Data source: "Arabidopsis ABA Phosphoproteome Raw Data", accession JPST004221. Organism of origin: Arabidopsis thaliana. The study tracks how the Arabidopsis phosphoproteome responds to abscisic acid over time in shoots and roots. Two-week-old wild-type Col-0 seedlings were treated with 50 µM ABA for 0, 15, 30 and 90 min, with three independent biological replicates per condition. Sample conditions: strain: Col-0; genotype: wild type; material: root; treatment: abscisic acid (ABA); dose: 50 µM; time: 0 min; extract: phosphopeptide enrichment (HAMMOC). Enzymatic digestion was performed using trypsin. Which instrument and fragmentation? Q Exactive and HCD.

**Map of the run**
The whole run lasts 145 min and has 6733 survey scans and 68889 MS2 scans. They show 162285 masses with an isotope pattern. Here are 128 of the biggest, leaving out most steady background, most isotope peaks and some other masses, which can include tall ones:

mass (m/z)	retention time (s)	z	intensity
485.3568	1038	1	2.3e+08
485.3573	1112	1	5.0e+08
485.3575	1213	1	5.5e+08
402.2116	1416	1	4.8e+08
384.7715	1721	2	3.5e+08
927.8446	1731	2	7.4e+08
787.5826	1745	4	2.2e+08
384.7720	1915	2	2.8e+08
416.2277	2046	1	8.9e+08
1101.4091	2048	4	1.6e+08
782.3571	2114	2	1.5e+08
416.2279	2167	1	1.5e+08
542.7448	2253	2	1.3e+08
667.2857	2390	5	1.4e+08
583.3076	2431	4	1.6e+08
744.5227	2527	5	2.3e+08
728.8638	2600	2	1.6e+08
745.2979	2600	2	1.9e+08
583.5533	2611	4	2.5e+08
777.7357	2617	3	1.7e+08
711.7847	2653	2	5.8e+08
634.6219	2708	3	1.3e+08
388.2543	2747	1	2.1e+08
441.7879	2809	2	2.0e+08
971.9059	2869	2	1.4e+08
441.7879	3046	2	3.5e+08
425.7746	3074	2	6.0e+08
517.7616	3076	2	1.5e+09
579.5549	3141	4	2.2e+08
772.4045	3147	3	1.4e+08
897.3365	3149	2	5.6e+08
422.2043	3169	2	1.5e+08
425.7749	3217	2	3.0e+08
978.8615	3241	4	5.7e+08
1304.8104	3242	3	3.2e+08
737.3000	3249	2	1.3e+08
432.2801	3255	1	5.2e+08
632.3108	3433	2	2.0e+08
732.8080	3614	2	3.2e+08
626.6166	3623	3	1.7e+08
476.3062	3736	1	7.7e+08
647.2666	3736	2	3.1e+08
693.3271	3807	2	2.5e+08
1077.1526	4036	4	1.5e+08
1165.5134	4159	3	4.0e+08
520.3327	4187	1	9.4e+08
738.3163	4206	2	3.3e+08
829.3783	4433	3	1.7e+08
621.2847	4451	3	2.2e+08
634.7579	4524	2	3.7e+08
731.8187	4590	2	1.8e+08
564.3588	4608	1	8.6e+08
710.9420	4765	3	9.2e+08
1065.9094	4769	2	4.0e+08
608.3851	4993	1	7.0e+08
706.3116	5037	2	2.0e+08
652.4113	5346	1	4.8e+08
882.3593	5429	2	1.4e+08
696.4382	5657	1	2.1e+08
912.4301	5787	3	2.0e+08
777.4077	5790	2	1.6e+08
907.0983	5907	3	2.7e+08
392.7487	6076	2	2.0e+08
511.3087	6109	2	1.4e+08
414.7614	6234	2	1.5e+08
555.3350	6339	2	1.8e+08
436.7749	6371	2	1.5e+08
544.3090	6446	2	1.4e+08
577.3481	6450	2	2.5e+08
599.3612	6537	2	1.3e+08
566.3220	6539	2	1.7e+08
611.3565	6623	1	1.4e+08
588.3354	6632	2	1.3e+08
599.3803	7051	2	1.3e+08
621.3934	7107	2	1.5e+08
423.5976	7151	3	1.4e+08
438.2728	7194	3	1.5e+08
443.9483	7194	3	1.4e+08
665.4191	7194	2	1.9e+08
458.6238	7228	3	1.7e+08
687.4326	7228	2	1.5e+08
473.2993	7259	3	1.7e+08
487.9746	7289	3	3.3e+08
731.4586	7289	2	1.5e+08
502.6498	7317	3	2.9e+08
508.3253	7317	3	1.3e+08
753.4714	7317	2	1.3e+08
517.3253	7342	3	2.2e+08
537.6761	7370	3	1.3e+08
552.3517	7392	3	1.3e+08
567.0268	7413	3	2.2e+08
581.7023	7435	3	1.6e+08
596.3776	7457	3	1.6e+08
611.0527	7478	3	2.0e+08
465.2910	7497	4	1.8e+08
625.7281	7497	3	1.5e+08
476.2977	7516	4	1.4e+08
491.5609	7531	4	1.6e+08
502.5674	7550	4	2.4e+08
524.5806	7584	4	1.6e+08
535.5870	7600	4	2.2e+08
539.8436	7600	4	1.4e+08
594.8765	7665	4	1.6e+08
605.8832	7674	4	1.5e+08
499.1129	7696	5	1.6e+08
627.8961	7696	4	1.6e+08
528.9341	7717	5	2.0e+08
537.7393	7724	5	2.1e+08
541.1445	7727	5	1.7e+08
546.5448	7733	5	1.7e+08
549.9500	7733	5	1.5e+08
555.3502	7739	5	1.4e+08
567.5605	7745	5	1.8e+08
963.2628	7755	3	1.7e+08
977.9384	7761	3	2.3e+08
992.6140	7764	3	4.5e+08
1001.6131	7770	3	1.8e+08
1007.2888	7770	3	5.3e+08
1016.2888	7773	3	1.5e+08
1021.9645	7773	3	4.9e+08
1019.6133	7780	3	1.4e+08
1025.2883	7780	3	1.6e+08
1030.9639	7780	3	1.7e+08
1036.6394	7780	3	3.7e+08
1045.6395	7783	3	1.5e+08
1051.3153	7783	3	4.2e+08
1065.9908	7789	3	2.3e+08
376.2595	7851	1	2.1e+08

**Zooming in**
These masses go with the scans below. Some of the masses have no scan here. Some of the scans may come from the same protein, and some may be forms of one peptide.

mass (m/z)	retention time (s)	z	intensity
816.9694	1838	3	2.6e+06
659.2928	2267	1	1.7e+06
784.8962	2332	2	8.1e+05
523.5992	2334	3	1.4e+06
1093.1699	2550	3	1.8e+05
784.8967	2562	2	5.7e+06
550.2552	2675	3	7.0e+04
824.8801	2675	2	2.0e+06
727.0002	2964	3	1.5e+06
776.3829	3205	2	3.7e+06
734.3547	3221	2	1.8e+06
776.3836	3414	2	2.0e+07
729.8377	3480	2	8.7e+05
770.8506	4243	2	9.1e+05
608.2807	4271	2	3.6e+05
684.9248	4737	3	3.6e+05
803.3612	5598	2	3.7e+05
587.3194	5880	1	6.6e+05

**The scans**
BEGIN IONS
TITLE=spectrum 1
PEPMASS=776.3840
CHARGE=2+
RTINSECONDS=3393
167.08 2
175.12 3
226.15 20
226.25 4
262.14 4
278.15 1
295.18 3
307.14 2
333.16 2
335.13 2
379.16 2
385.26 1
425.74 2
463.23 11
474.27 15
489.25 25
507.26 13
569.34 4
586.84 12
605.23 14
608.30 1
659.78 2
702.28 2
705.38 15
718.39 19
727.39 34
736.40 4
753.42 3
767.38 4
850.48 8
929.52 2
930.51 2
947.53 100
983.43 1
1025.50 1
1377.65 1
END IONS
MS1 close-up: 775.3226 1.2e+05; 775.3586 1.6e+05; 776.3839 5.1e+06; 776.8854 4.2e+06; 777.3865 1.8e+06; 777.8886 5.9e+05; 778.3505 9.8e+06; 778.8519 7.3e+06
Annotation:
ion	m/z
y1	175.12
y3	385.26
y5	569.34
y7	753.42
y8	850.48
y8++	425.74
y9	947.53
y9++	474.27
y11++	586.84
b5	605.23
b6	702.28
b9	983.43
b13	1377.65
y7-NH3	736.40
y9-H2O	929.52
y9-NH3	930.51
b4-H3PO4	379.16
b5-H3PO4	507.26
parent-H3PO4++	727.39
parent-H2O++	767.38
internal-PK	226.15
Best match: (-17.03)-QTS(+79.97)PKPPPSPSPLR (prob. 90%); else (-17.03)-QT(+79.97)SPKPPPSPSPLR (prob. 10%)

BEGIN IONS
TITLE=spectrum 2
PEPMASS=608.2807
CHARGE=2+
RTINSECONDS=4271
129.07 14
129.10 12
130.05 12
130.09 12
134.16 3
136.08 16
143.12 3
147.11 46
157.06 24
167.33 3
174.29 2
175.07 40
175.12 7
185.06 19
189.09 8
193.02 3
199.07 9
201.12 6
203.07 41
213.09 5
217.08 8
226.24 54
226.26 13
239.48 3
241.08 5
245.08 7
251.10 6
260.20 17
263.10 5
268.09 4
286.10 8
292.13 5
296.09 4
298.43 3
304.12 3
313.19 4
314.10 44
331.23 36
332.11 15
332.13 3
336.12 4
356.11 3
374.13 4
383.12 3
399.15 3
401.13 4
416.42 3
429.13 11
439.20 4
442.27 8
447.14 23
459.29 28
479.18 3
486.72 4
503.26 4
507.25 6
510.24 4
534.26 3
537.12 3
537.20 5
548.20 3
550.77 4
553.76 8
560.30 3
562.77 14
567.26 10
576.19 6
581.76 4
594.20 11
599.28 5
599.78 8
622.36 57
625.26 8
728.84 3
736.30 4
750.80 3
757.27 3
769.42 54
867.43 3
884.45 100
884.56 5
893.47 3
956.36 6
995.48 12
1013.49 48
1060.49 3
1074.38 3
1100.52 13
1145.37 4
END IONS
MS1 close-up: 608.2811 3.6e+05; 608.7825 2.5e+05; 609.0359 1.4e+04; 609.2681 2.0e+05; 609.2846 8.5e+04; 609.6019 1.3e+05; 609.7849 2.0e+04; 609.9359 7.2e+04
Annotation:
ion	m/z
y1	147.11
y2	260.20
y3	331.23
y4	459.29
y5	622.36
y6	769.42
y7	884.45
y8	1013.49
y8++	507.25
y9	1100.52
b2	203.07
b3	332.11
b4	447.14
b5	594.20
b6	757.27
b8	956.36
y1-H2O	129.10
y1-NH3	130.09
y4-NH3	442.27
y7-NH3	867.43
y8-H2O	995.48
b2-H2O	185.06
b3-H2O	314.10
b4-H2O	429.13
b5-H2O	576.19
a2	175.07
a3	304.12
parent-H2O++	599.28
internal-SE-CO	189.09
internal-SE-H2O	199.07
internal-SE	217.08
internal-ED	245.08
internal-DF	263.10
internal-YQ	292.13
internal-QAL	313.19
internal-FYQ	439.20
internal-SEDF	479.18
internal-FYQA	510.24
imm(Y)	136.08
parent-H2O++ M+1	599.78
Best match: N(+0.98)SEDFYQALK (prob. 99%)

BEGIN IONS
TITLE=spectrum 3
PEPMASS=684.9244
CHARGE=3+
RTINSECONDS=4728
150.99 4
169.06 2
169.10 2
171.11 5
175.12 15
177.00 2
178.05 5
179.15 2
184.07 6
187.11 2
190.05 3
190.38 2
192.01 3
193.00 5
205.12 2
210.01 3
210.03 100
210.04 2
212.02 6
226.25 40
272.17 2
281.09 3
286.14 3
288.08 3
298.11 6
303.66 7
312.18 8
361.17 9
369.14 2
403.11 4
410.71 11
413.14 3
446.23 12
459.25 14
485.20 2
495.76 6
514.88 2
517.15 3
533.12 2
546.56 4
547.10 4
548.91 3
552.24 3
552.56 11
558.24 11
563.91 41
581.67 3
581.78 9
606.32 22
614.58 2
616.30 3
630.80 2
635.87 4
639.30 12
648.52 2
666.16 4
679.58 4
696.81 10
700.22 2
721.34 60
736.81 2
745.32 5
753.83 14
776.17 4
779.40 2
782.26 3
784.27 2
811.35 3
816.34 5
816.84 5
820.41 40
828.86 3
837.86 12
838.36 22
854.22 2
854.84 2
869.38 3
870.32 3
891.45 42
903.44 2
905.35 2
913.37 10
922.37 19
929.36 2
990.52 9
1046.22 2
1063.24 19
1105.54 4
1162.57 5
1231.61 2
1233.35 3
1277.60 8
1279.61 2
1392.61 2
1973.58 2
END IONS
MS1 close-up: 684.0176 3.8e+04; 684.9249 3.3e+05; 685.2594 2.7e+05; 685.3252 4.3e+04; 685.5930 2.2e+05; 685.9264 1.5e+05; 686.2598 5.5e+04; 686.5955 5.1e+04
Annotation: none
Best match: no peptide assigned

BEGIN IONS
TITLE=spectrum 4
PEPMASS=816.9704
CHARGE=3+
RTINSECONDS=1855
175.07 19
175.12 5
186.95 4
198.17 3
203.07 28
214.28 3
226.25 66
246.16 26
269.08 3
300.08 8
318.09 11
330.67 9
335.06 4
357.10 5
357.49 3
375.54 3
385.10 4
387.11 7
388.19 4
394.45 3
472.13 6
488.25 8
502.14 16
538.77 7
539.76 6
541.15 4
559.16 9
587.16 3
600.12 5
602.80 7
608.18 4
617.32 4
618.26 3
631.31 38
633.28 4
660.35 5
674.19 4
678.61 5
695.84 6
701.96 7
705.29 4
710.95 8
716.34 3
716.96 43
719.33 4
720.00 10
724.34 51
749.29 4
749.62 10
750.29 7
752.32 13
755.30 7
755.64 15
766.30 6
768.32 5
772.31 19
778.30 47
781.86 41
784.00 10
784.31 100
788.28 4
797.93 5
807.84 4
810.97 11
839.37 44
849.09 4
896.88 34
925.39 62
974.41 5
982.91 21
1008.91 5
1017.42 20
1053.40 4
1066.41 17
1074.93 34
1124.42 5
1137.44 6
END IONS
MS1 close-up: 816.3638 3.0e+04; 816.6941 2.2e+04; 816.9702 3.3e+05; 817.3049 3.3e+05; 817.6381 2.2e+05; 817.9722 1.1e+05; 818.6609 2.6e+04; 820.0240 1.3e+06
Annotation:
ion	m/z
y1	175.12
y2	246.16
y5	660.35
y5++	330.67
y6++	388.19
y8++	488.25
y9++	538.77
y10++	602.80
y11++	631.31
y12++	695.84
y13++	724.34
y14++	781.86
y15++	839.37
y16++	896.88
y17++	925.39
y18++	982.91
y19++	1066.41
b2	203.07
b3	318.09
b5	600.12
y19-H3PO4++	1017.42
y20-H3PO4++	1074.93
b3-H2O	300.08
b4-H3PO4	387.11
b5-H3PO4	502.14
b6-H3PO4	559.16
b7-H3PO4	674.19
b20-H3PO4++	1053.40
a2	175.07
parent-H3PO4+++	784.31
parent-H2O+++	810.97
Best match: SDDS(+79.97)DGDDDGEGQTSLDREEAR (prob. 99%)

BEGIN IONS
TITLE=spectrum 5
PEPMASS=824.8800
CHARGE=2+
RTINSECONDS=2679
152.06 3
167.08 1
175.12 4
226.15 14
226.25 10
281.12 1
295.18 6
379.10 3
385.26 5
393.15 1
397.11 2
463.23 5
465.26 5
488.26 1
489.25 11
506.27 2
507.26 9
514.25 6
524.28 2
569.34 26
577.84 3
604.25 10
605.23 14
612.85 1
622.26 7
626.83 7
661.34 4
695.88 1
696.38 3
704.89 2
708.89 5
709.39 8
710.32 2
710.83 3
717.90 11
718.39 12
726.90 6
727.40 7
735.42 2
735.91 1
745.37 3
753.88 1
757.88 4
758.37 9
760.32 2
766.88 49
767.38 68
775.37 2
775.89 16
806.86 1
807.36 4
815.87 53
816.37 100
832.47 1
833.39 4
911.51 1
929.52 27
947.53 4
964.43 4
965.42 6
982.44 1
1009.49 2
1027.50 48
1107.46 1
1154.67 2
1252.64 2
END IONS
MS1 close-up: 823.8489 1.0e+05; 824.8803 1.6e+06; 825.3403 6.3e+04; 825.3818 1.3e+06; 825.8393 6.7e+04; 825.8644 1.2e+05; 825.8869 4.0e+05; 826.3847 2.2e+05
Against scan 1, this peptide measures about 96.99 Da heavier. Shared peaks include that scan's y1, y3 and y5.
Annotation:
ion	m/z
y1	175.12
y3	385.26
y5	569.34
y7	833.39
y9	1027.50
y9++	514.25
y11	1252.64
y11++	626.83
y12++	710.32
b3	397.11
b5	622.26
b7	816.37
y7-H3PO4	735.42
y8-H3PO4	832.47
y9-H3PO4	929.52
y9-H2O	1009.49
y9-H3PO4++	465.26
y11-H3PO4	1154.67
y11-H3PO4++	577.84
y12-H3PO4++	661.34
b3-H2O	379.10
b5-H3PO4	524.28
b5-H2O	604.25
b5-NH3	605.23
b7-H3PO4	718.39
b9-H3PO4	982.44
parent-H3PO4++	775.89
parent-H2O++	815.87
internal-PK	226.15
internal-S(+79.97)PK	393.15
y12++ M+1	710.83
Best match: QTS(+79.97)PKPPPS(+79.97)PSPLR (prob. 98%)

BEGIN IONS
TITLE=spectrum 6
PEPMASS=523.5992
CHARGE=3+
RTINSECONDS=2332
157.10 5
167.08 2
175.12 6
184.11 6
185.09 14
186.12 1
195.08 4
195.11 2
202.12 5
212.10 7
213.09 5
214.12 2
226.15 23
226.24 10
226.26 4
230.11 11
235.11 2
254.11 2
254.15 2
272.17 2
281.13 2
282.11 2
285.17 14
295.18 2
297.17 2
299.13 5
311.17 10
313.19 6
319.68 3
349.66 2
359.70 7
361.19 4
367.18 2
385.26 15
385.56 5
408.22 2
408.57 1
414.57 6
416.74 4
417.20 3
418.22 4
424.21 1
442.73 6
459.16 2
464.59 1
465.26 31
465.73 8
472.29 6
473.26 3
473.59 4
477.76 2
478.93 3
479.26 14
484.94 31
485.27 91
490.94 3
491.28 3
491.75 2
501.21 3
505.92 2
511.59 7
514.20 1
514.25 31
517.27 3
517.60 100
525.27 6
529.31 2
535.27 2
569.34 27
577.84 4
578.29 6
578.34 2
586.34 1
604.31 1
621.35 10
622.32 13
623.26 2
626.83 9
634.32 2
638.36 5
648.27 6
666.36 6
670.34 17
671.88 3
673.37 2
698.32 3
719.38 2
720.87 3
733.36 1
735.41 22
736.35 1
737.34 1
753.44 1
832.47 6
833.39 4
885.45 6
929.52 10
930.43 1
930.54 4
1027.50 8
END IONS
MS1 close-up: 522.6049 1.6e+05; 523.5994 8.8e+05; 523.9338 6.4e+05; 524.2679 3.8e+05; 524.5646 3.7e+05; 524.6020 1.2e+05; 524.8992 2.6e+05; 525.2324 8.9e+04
Compared with scan 5, the neutral mass is about 79.97 Da lighter. Shared peaks include that scan's y1, y3, y5, y7, y9, y9++ and y11++. Moved by the same mass, divided by the ion's charge: that scan's y12++ to 670.34.
Annotation:
ion	m/z
y1	175.12
y3	385.26
y4	472.29
y5	569.34
y5++	285.17
y6	736.35
y7	833.39
y7++	417.20
y8++	465.73
y9	1027.50
y9++	514.25
y11++	626.83
y11+++	418.22
y12++	670.34
y13++	720.87
b2	230.11
y6-H3PO4	638.36
y6-H3PO4++	319.68
y7-H3PO4	735.41
y8-H3PO4	832.47
y8-H3PO4++	416.74
y9-H3PO4	929.52
y9-H3PO4++	465.26
y10-H3PO4++	529.31
y11-H3PO4++	577.84
y12-H3PO4++	621.35
y13-H3PO4++	671.88
b2-H2O	212.10
b2-NH3	213.09
b3-H2O	299.13
b5-NH3	525.27
b6-NH3	622.32
b6-H2O++	311.17
b7-NH3	719.38
b7-H2O++	359.70
b8-H2O++	408.22
a2	202.12
parent-H3PO4+++	490.94
parent-H2O+++	517.60
internal-SP-CO	157.10
internal-SP-H2O	167.08
internal-SP	185.09
internal-PP	195.11
internal-PK	226.15
internal-SPK-H2O	295.18
internal-SPK	313.19
internal-PPPS(+79.97)	459.16
parent-H3PO4+++ M+1	491.28
Best match: QTSPKPPPS(+79.97)PSPLR (prob. 99%)

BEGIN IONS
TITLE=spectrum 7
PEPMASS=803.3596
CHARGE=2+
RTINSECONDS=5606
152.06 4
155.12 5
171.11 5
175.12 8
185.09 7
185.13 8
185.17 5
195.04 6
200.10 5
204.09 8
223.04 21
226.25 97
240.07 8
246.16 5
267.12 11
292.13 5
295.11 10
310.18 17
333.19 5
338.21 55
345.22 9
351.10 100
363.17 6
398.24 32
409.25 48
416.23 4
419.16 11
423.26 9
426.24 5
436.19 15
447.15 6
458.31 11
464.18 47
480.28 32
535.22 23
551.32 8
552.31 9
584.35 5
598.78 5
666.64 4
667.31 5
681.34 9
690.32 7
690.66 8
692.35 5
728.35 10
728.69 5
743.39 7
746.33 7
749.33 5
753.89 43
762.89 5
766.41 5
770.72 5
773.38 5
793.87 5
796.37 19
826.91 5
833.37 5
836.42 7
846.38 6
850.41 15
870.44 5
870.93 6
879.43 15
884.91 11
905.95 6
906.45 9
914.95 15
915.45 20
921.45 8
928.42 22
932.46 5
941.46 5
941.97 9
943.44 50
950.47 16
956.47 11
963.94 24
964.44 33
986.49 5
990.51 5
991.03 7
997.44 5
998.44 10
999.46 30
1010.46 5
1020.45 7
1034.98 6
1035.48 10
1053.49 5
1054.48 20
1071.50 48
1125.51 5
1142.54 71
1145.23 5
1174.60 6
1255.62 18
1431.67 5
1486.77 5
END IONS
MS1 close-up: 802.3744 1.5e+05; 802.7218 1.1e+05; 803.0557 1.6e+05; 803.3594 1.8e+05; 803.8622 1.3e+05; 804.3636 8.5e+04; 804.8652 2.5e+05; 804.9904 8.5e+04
Annotation:
ion	m/z
y2	310.18
y3	423.26
y4	552.31
y5	681.34
y6	796.37
y7	943.44
y8	1071.50
y9	1142.54
y10	1255.62
y11++	692.35
b2	223.04
b3	351.10
b4	464.18
b5	535.22
y8-H2O	1053.49
y8-NH3	1054.48
y9-NH3	1125.51
b4-NH3	447.15
a2	195.04
a4	436.19
Best match: C(+47.98)AQLAQFDEELYK (prob. 85%)

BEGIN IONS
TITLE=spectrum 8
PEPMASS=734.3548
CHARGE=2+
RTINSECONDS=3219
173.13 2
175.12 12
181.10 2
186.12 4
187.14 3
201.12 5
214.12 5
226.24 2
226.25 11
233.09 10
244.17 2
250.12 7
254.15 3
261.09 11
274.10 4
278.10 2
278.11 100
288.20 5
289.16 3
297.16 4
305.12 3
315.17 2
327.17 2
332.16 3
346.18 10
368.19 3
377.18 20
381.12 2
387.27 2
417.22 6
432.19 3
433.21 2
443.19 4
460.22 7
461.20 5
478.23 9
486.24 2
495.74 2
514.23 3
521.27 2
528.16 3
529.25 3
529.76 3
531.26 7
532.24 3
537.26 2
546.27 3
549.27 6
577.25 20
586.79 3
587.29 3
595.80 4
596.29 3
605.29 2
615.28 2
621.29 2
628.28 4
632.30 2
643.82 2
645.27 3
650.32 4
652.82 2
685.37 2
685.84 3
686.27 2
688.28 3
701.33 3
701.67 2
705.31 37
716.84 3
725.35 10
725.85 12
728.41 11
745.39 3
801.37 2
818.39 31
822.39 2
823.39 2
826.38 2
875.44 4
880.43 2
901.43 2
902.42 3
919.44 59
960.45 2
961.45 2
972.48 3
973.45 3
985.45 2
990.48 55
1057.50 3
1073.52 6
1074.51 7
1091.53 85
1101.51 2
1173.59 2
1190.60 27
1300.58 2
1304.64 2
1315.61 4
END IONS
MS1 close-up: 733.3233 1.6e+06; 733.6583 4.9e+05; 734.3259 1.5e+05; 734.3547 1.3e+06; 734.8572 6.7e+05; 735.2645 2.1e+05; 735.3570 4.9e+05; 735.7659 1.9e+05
Annotation:
ion	m/z
y1	175.12
y2	289.16
y3	346.18
y4	417.22
y5	577.25
y6	705.31
y7	818.39
y8	919.44
y9	990.48
y9++	495.74
y10	1091.53
y10++	546.27
y11	1190.60
y11++	595.80
y12	1304.64
y12++	652.82
b2	278.11
b3	377.18
b4	478.23
b5	549.27
b6	650.32
y6-NH3	688.28
y7-NH3	801.37
y8-H2O	901.43
y8-NH3	902.42
y9-NH3	973.45
y10-H2O	1073.52
y10-NH3	1074.51
y10-H2O++	537.26
y11-H2O++	586.79
y11-NH3++	587.29
y12-H2O++	643.82
b2-NH3	261.09
b4-NH3	461.20
b5-H2O	531.26
b5-NH3	532.24
b6-H2O	632.30
b7-H2O	745.39
a2	250.12
a5	521.27
parent-H2O++	725.35
parent-NH3++	725.85
internal-VT-CO	173.13
internal-NV-CO	186.12
internal-VT	201.12
internal-NV	214.12
internal-NVT-H2O	297.16
internal-NVT	315.17
Best match: YNVTATLQC(+57.02)AGNR (prob. 99%)

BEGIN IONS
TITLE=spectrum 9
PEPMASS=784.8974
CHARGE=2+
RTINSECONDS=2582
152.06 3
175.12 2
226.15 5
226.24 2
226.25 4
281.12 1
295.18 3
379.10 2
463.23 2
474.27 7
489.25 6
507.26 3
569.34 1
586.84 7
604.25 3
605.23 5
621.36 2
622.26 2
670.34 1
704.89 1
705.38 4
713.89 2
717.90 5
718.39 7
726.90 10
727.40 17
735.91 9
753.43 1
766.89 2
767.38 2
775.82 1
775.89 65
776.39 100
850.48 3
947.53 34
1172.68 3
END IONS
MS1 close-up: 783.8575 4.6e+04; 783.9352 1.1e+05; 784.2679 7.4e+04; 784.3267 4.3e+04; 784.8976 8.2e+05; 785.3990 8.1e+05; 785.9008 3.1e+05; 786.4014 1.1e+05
Same neutral mass as scan 6, at another charge, but 4 min later. A modification may sit on another residue here, which would move the fragments between the two sites. Shared peaks include scan 6's y1, y5 and y12++.
Annotation:
ion	m/z
y1	175.12
y5	569.34
y7	753.43
y8	850.48
y9	947.53
y9++	474.27
y11	1172.68
y11++	586.84
y12++	670.34
b5	622.26
y12-H3PO4++	621.36
b3-H2O	379.10
b5-H2O	604.25
b5-NH3	605.23
b7-H3PO4	718.39
parent-H3PO4++	735.91
parent-H2O++	775.89
parent-NH3++	776.39
internal-PK	226.15
Best match: QTS(+79.97)PKPPPSPSPLR (prob. 99%)

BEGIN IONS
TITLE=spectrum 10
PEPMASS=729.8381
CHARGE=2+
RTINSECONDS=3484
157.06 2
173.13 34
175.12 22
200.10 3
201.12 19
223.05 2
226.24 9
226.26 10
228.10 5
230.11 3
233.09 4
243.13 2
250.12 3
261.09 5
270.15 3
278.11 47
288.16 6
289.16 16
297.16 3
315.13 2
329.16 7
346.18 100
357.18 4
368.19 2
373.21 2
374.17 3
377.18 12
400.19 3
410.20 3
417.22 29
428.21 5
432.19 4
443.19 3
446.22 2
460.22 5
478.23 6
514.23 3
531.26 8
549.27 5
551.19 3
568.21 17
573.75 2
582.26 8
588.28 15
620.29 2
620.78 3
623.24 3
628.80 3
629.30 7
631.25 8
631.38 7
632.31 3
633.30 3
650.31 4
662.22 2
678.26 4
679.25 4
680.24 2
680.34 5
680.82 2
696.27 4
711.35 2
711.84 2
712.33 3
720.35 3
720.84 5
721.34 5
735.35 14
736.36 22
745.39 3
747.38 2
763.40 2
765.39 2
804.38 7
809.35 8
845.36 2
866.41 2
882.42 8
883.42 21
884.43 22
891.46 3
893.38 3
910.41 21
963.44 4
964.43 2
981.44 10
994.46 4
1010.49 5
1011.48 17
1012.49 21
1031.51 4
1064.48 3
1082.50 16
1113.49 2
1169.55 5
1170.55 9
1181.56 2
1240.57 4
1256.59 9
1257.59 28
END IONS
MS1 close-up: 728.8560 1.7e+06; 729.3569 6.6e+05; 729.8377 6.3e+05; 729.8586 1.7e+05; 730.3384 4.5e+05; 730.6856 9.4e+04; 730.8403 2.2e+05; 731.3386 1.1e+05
Relative to scan 8, this peptide measures about 9.03 Da lighter. Shared peaks include that scan's b3, b4, b5, b6, y1, y2, y3 and y4. Moved by the same mass: that scan's y5 to 568.21, y6 to 696.27, y7 to 809.35, y8 to 910.41, y9 to 981.44.
Annotation:
ion	m/z
y1	175.12
y2	289.16
y3	346.18
y4	417.22
y5	568.21
y6	696.27
y7	809.35
y8	910.41
y9	981.44
y10	1082.50
y11	1181.56
b2	278.11
b3	377.18
b4	478.23
b5	549.27
b6	650.31
b7	763.40
b8	891.46
b10	1113.49
y3-NH3	329.16
y4-NH3	400.19
y5-NH3	551.19
y6-NH3	679.25
y8-NH3	893.38
y10-H2O	1064.48
b2-NH3	261.09
b4-H2O	460.22
b5-H2O	531.26
b6-H2O	632.31
b7-H2O	745.39
a2	250.12
internal-VT-CO	173.13
internal-VT	201.12
internal-VTAT	373.21
Best match: YNVTATLQC(+47.98)AGNR (prob. 90%)

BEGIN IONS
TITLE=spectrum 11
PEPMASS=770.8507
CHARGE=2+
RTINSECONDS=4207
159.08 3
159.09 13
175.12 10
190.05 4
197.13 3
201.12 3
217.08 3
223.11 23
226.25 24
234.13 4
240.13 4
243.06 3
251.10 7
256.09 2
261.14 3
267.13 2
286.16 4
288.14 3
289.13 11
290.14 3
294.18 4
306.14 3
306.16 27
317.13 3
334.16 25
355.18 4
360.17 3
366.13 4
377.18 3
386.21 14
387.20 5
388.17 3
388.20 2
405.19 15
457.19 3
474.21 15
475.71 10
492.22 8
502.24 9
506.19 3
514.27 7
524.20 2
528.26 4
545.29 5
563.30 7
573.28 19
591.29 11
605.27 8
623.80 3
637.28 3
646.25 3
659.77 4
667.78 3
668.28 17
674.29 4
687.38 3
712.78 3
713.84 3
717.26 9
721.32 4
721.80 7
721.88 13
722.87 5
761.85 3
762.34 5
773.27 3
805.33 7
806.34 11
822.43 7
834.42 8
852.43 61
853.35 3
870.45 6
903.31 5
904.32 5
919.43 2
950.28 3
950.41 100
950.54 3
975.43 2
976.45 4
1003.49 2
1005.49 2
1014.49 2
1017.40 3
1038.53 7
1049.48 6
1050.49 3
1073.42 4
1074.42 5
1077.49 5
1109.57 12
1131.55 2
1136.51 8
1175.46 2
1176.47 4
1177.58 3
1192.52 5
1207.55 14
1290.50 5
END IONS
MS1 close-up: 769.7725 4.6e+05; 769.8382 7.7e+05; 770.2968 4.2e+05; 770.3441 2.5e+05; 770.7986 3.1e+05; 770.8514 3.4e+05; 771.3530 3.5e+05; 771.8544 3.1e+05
Annotation:
ion	m/z
y1	175.12
y3	386.21
y4	514.27
y7	853.35
y8	950.41
y8++	475.71
y9	1049.48
y10	1136.51
y11	1207.55
b2	334.16
b3	405.19
b4	492.22
b5	591.29
y8-H3PO4	852.43
y10-H3PO4	1038.53
y11-H3PO4	1109.57
b4-H2O	474.21
b5-H2O	573.28
a2	306.16
a5	563.30
parent-H2O++	761.85
parent-NH3++	762.34
internal-AS	159.08
internal-VP	197.13
internal-FAS-H2O	288.14
internal-FAS	306.14
imm(W)	159.09
Best match: WFASVPAS(+79.97)TQPNR (prob. 70%); else WFASVPAST(+79.97)QPNR (prob. 30%)

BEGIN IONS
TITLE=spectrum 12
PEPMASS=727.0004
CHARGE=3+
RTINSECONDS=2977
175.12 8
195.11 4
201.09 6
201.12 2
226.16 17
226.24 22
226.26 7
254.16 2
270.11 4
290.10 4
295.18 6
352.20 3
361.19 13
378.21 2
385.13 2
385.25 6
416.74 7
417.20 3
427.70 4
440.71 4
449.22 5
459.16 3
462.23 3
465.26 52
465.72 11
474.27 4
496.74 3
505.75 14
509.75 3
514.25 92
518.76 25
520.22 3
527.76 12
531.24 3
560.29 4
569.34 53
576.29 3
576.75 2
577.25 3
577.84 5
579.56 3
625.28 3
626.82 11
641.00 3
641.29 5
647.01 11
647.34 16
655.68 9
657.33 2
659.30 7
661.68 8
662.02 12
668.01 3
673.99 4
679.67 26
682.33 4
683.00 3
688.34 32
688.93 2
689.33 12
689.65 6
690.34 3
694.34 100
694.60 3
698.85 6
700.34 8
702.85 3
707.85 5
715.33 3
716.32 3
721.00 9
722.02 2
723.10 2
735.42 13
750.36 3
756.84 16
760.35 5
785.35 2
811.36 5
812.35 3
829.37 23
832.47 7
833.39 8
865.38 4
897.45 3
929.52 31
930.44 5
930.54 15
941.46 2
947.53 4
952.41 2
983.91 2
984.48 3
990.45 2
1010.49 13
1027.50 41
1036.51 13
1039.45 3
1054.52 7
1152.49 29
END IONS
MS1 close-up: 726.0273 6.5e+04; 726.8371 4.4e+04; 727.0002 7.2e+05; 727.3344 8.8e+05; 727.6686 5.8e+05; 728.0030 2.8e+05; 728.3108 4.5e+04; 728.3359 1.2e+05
Against scan 5, this peptide measures about 530.23 Da heavier. The peaks in common include scan 5's y1, y3, y5, y7, y9, y9++ and y11++. Moved by the same mass: scan 5's b5 to 1152.49 (b10 here).
Annotation:
ion	m/z
y1	175.12
y3	385.25
y5	569.34
y7	833.39
y7++	417.20
y8	930.44
y8++	465.72
y9	1027.50
y9++	514.25
y11++	626.82
b2	201.09
b5	531.24
b6	659.30
b7	760.35
b10	1152.49
b10++	576.75
b11++	625.28
y7-H3PO4	735.42
y8-H3PO4	832.47
y8-H3PO4++	416.74
y9-H3PO4	929.52
y9-H3PO4++	465.26
y11-H3PO4++	577.84
y16-H3PO4++	897.45
y18-H3PO4++	984.48
b3-H2O	270.11
b4-H2O	385.13
b6-H2O	641.29
b8-H3PO4	829.37
b10-H3PO4	1054.52
b10-H3PO4++	527.76
b11-H3PO4++	576.29
b14-H3PO4++	756.84
parent-H3PO4+++	694.34
parent-H2O+++	721.00
internal-PP	195.11
internal-PK	226.16
internal-SSD	290.10
internal-PPPS(+79.97)	459.16
Best match: (+42.01)-ASSDKQTS(+79.97)PKPPPS(+79.97)PSPLR (prob. 98%)

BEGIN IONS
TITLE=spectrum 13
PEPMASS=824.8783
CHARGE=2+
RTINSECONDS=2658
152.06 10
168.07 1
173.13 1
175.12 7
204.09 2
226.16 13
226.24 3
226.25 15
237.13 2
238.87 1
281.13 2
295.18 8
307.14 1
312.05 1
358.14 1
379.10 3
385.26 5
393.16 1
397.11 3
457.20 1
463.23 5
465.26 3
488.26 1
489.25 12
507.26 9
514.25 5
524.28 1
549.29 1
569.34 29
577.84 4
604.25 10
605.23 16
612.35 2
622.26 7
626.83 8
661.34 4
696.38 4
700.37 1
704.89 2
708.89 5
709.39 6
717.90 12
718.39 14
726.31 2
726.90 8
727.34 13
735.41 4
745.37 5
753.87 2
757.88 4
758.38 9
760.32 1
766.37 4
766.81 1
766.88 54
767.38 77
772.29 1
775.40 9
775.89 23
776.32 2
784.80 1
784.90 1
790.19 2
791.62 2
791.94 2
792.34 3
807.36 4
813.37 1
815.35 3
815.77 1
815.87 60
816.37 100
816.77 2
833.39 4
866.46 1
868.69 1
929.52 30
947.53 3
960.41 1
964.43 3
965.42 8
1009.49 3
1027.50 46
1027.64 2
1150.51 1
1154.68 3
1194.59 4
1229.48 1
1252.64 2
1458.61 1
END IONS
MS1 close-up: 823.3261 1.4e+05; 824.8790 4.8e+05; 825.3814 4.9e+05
The same precursor as scan 5 and at about the same time. The peaks in common include scan 5's y1, y3, y5, y7, y9, y9++, y11 and y11++.
Annotation:
ion	m/z
y1	175.12
y3	385.26
y5	569.34
y7	833.39
y9	1027.50
y9++	514.25
y11	1252.64
y11++	626.83
b3	397.11
b5	622.26
b7	816.37
y7-H3PO4	735.41
y9-H3PO4	929.52
y9-H2O	1009.49
y9-H3PO4++	465.26
y11-H3PO4	1154.68
y11-H3PO4++	577.84
y12-H3PO4++	661.34
b3-H2O	379.10
b5-H3PO4	524.28
b5-H2O	604.25
b5-NH3	605.23
b7-H3PO4	718.39
parent-H3PO4++	775.89
parent-H2O++	815.87
internal-PK	226.16
internal-S(+79.97)PK	393.16
Best match: QTS(+79.97)PKPPPS(+79.97)PSPLR (prob. 95%)

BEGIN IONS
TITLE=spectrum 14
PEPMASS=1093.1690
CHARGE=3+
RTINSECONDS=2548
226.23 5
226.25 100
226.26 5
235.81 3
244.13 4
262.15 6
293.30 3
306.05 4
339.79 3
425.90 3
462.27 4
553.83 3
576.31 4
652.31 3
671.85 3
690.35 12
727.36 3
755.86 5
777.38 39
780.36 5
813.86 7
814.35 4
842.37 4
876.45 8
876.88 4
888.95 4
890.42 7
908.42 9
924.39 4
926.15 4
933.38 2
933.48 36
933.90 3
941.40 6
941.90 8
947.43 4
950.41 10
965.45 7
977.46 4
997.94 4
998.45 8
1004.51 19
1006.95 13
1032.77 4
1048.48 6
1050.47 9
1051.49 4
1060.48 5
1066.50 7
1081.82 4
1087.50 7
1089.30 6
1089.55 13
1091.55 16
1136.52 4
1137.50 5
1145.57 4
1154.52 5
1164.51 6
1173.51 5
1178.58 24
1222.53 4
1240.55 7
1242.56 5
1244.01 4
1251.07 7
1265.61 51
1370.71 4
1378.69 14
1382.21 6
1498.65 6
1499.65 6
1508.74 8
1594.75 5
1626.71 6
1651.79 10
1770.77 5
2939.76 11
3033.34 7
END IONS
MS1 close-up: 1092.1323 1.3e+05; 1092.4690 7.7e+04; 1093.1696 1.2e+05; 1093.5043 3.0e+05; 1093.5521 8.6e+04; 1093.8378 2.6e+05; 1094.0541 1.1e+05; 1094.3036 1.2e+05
Annotation:
ion	m/z
y2	262.15
y4	462.27
y5	576.31
y6	690.35
y7	777.38
y8	876.45
y9	933.48
y10	1004.51
y11	1091.55
y12	1178.58
y13	1265.61
y14	1378.69
y17	1651.79
b6	652.31
b7	780.36
b8	908.42
b9	965.45
b10	1066.50
b12	1240.55
b15	1498.65
b16	1626.71
b16++	813.86
b17++	842.37
b18	1770.77
b19++	950.41
b20++	1006.95
b21++	1050.47
b23++	1137.50
b26++	1251.07
b10-H2O	1048.48
b18-H2O++	876.88
b19-H2O++	941.40
b19-NH3++	941.90
b20-H2O++	997.94
b24-NH3++	1164.51
parent-NH3+++	1087.50
internal-GVS	244.13
b15 M+1	1499.65
Best match: ELHQGSQQGTSSSGNQGSEISSSAGVSNNSLSR (prob. 99%)

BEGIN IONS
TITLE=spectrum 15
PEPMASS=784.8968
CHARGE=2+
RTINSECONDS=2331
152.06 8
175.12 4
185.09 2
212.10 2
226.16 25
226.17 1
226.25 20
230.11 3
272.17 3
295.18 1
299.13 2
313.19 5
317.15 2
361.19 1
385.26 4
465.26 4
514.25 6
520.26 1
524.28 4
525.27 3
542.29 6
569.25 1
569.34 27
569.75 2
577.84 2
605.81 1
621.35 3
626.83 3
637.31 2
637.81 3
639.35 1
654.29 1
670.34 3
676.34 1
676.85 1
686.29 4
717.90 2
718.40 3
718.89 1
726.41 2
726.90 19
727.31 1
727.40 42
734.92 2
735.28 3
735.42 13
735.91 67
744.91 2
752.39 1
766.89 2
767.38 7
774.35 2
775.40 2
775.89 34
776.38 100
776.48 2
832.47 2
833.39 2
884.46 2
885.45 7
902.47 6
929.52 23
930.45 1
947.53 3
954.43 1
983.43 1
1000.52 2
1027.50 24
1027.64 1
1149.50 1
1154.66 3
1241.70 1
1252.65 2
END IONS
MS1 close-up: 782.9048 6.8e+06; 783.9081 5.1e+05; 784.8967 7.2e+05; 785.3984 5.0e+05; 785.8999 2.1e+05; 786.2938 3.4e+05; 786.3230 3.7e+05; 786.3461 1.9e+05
Same precursor as scan 9, but 4 min earlier. A modification may sit on another residue here, which would move the fragments between the two sites. Shared peaks include that scan's y1, y5 and y12++.
Annotation:
ion	m/z
y1	175.12
y3	385.26
y5	569.34
y7	833.39
y8	930.45
y9	1027.50
y9++	514.25
y11	1252.65
y11++	626.83
y12++	670.34
b2	230.11
b3	317.15
b5	542.29
b6	639.35
y7-H3PO4	735.42
y8-H3PO4	832.47
y9-H3PO4	929.52
y9-H3PO4++	465.26
y11-H3PO4	1154.66
y11-H3PO4++	577.84
y12-H3PO4	1241.70
y12-H3PO4++	621.35
b2-H2O	212.10
b3-H2O	299.13
b5-H2O	524.28
b5-NH3	525.27
b9-H3PO4	902.47
b9-NH3	983.43
parent-H3PO4++	735.91
parent-H2O++	775.89
parent-NH3++	776.38
internal-SP	185.09
internal-PK	226.16
internal-SPK-H2O	295.18
internal-SPK	313.19
Best match: QTSPKPPPS(+79.97)PSPLR (prob. 98%)

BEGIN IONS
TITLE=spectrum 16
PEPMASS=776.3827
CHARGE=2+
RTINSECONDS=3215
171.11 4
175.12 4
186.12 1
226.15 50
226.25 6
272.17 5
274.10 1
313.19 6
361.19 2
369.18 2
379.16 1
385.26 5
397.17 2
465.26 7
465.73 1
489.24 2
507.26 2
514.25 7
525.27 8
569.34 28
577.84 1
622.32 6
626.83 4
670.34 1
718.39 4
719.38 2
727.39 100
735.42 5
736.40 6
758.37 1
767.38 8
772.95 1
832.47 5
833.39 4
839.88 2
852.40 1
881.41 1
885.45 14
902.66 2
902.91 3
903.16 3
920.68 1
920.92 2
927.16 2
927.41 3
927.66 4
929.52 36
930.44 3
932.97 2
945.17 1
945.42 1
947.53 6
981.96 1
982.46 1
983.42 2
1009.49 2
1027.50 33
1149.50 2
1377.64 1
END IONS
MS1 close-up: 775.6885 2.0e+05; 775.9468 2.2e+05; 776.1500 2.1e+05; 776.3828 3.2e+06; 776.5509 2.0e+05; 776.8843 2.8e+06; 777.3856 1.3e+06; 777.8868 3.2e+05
Same precursor as scan 1, but 3 min earlier. A modification may sit on another residue here, which would move the fragments between the two sites. The peaks in common include that scan's b9, b13, y1, y3 and y5.
Annotation:
ion	m/z
y1	175.12
y3	385.26
y5	569.34
y7	833.39
y8	930.44
y8++	465.73
y9	1027.50
y9++	514.25
y11++	626.83
y12++	670.34
b4	397.17
b5	525.27
b6	622.32
b7	719.38
b9	983.42
b13	1377.64
y7-H3PO4	735.42
y8-H3PO4	832.47
y9-H3PO4	929.52
y9-H2O	1009.49
y9-H3PO4++	465.26
y11-H3PO4++	577.84
b4-H2O	379.16
b5-H2O	507.26
b9-H3PO4	885.45
b11-H2O	1149.50
a4	369.18
parent-H3PO4++	727.39
parent-H2O++	767.38
internal-PK	226.15
internal-SPK	313.19
Best match: (-17.03)-QTSPKPPPS(+79.97)PSPLR (prob. 99%)

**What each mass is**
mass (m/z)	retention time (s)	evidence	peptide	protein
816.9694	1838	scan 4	SDDS(+79.97)DGDDDGEGQTSLDREEAR	Uncharacterized protein (A0A1I9LRC2)
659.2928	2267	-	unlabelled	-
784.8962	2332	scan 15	QTSPKPPPS(+79.97)PSPLR	UXS5
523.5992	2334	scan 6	QTSPKPPPS(+79.97)PSPLR	UXS5
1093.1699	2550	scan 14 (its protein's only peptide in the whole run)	ELHQGSQQGTSSSGNQGSEISSSAGVSNNSLSR	HRD1A (rests on one peptide)
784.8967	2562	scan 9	QTS(+79.97)PKPPPSPSPLR	UXS5
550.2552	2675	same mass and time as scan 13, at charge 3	QTS(+79.97)PKPPPS(+79.97)PSPLR	UXS5
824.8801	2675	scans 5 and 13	QTS(+79.97)PKPPPS(+79.97)PSPLR	UXS5
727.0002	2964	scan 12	(+42.01)-ASSDKQTS(+79.97)PKPPPS(+79.97)PSPLR	UXS5
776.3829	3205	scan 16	(-17.03)-QTSPKPPPS(+79.97)PSPLR	UXS5
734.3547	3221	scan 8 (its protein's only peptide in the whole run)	YNVTATLQC(+57.02)AGNR	SOX (rests on one peptide)
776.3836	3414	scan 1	(-17.03)-QTS(+79.97)PKPPPSPSPLR (site uncertain)	UXS5
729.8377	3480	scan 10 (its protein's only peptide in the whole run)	YNVTATLQC(+47.98)AGNR	SOX (rests on one peptide)
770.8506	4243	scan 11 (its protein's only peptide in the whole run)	WFASVPAS(+79.97)TQPNR (site uncertain)	NPC4 (rests on one peptide)
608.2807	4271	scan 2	N(+0.98)SEDFYQALK	At5g27470
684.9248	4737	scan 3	unlabelled	-
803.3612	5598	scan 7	C(+47.98)AQLAQFDEELYK	At5g27470
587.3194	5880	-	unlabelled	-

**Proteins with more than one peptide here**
- Scans 1, 5, 6, 9, 12, 13, 15 and 16: 2 peptides of UDP-glucuronic acid decarboxylase 5 (UXS5, Q9SN95). These scans cover residues 2-20 of its 341 residues.
- Scans 2 and 7: 2 peptides of Serine--tRNA ligase, cytoplasmic (At5g27470, Q39230). These scans cover residues 213-225 and 314-323 of its 451 residues.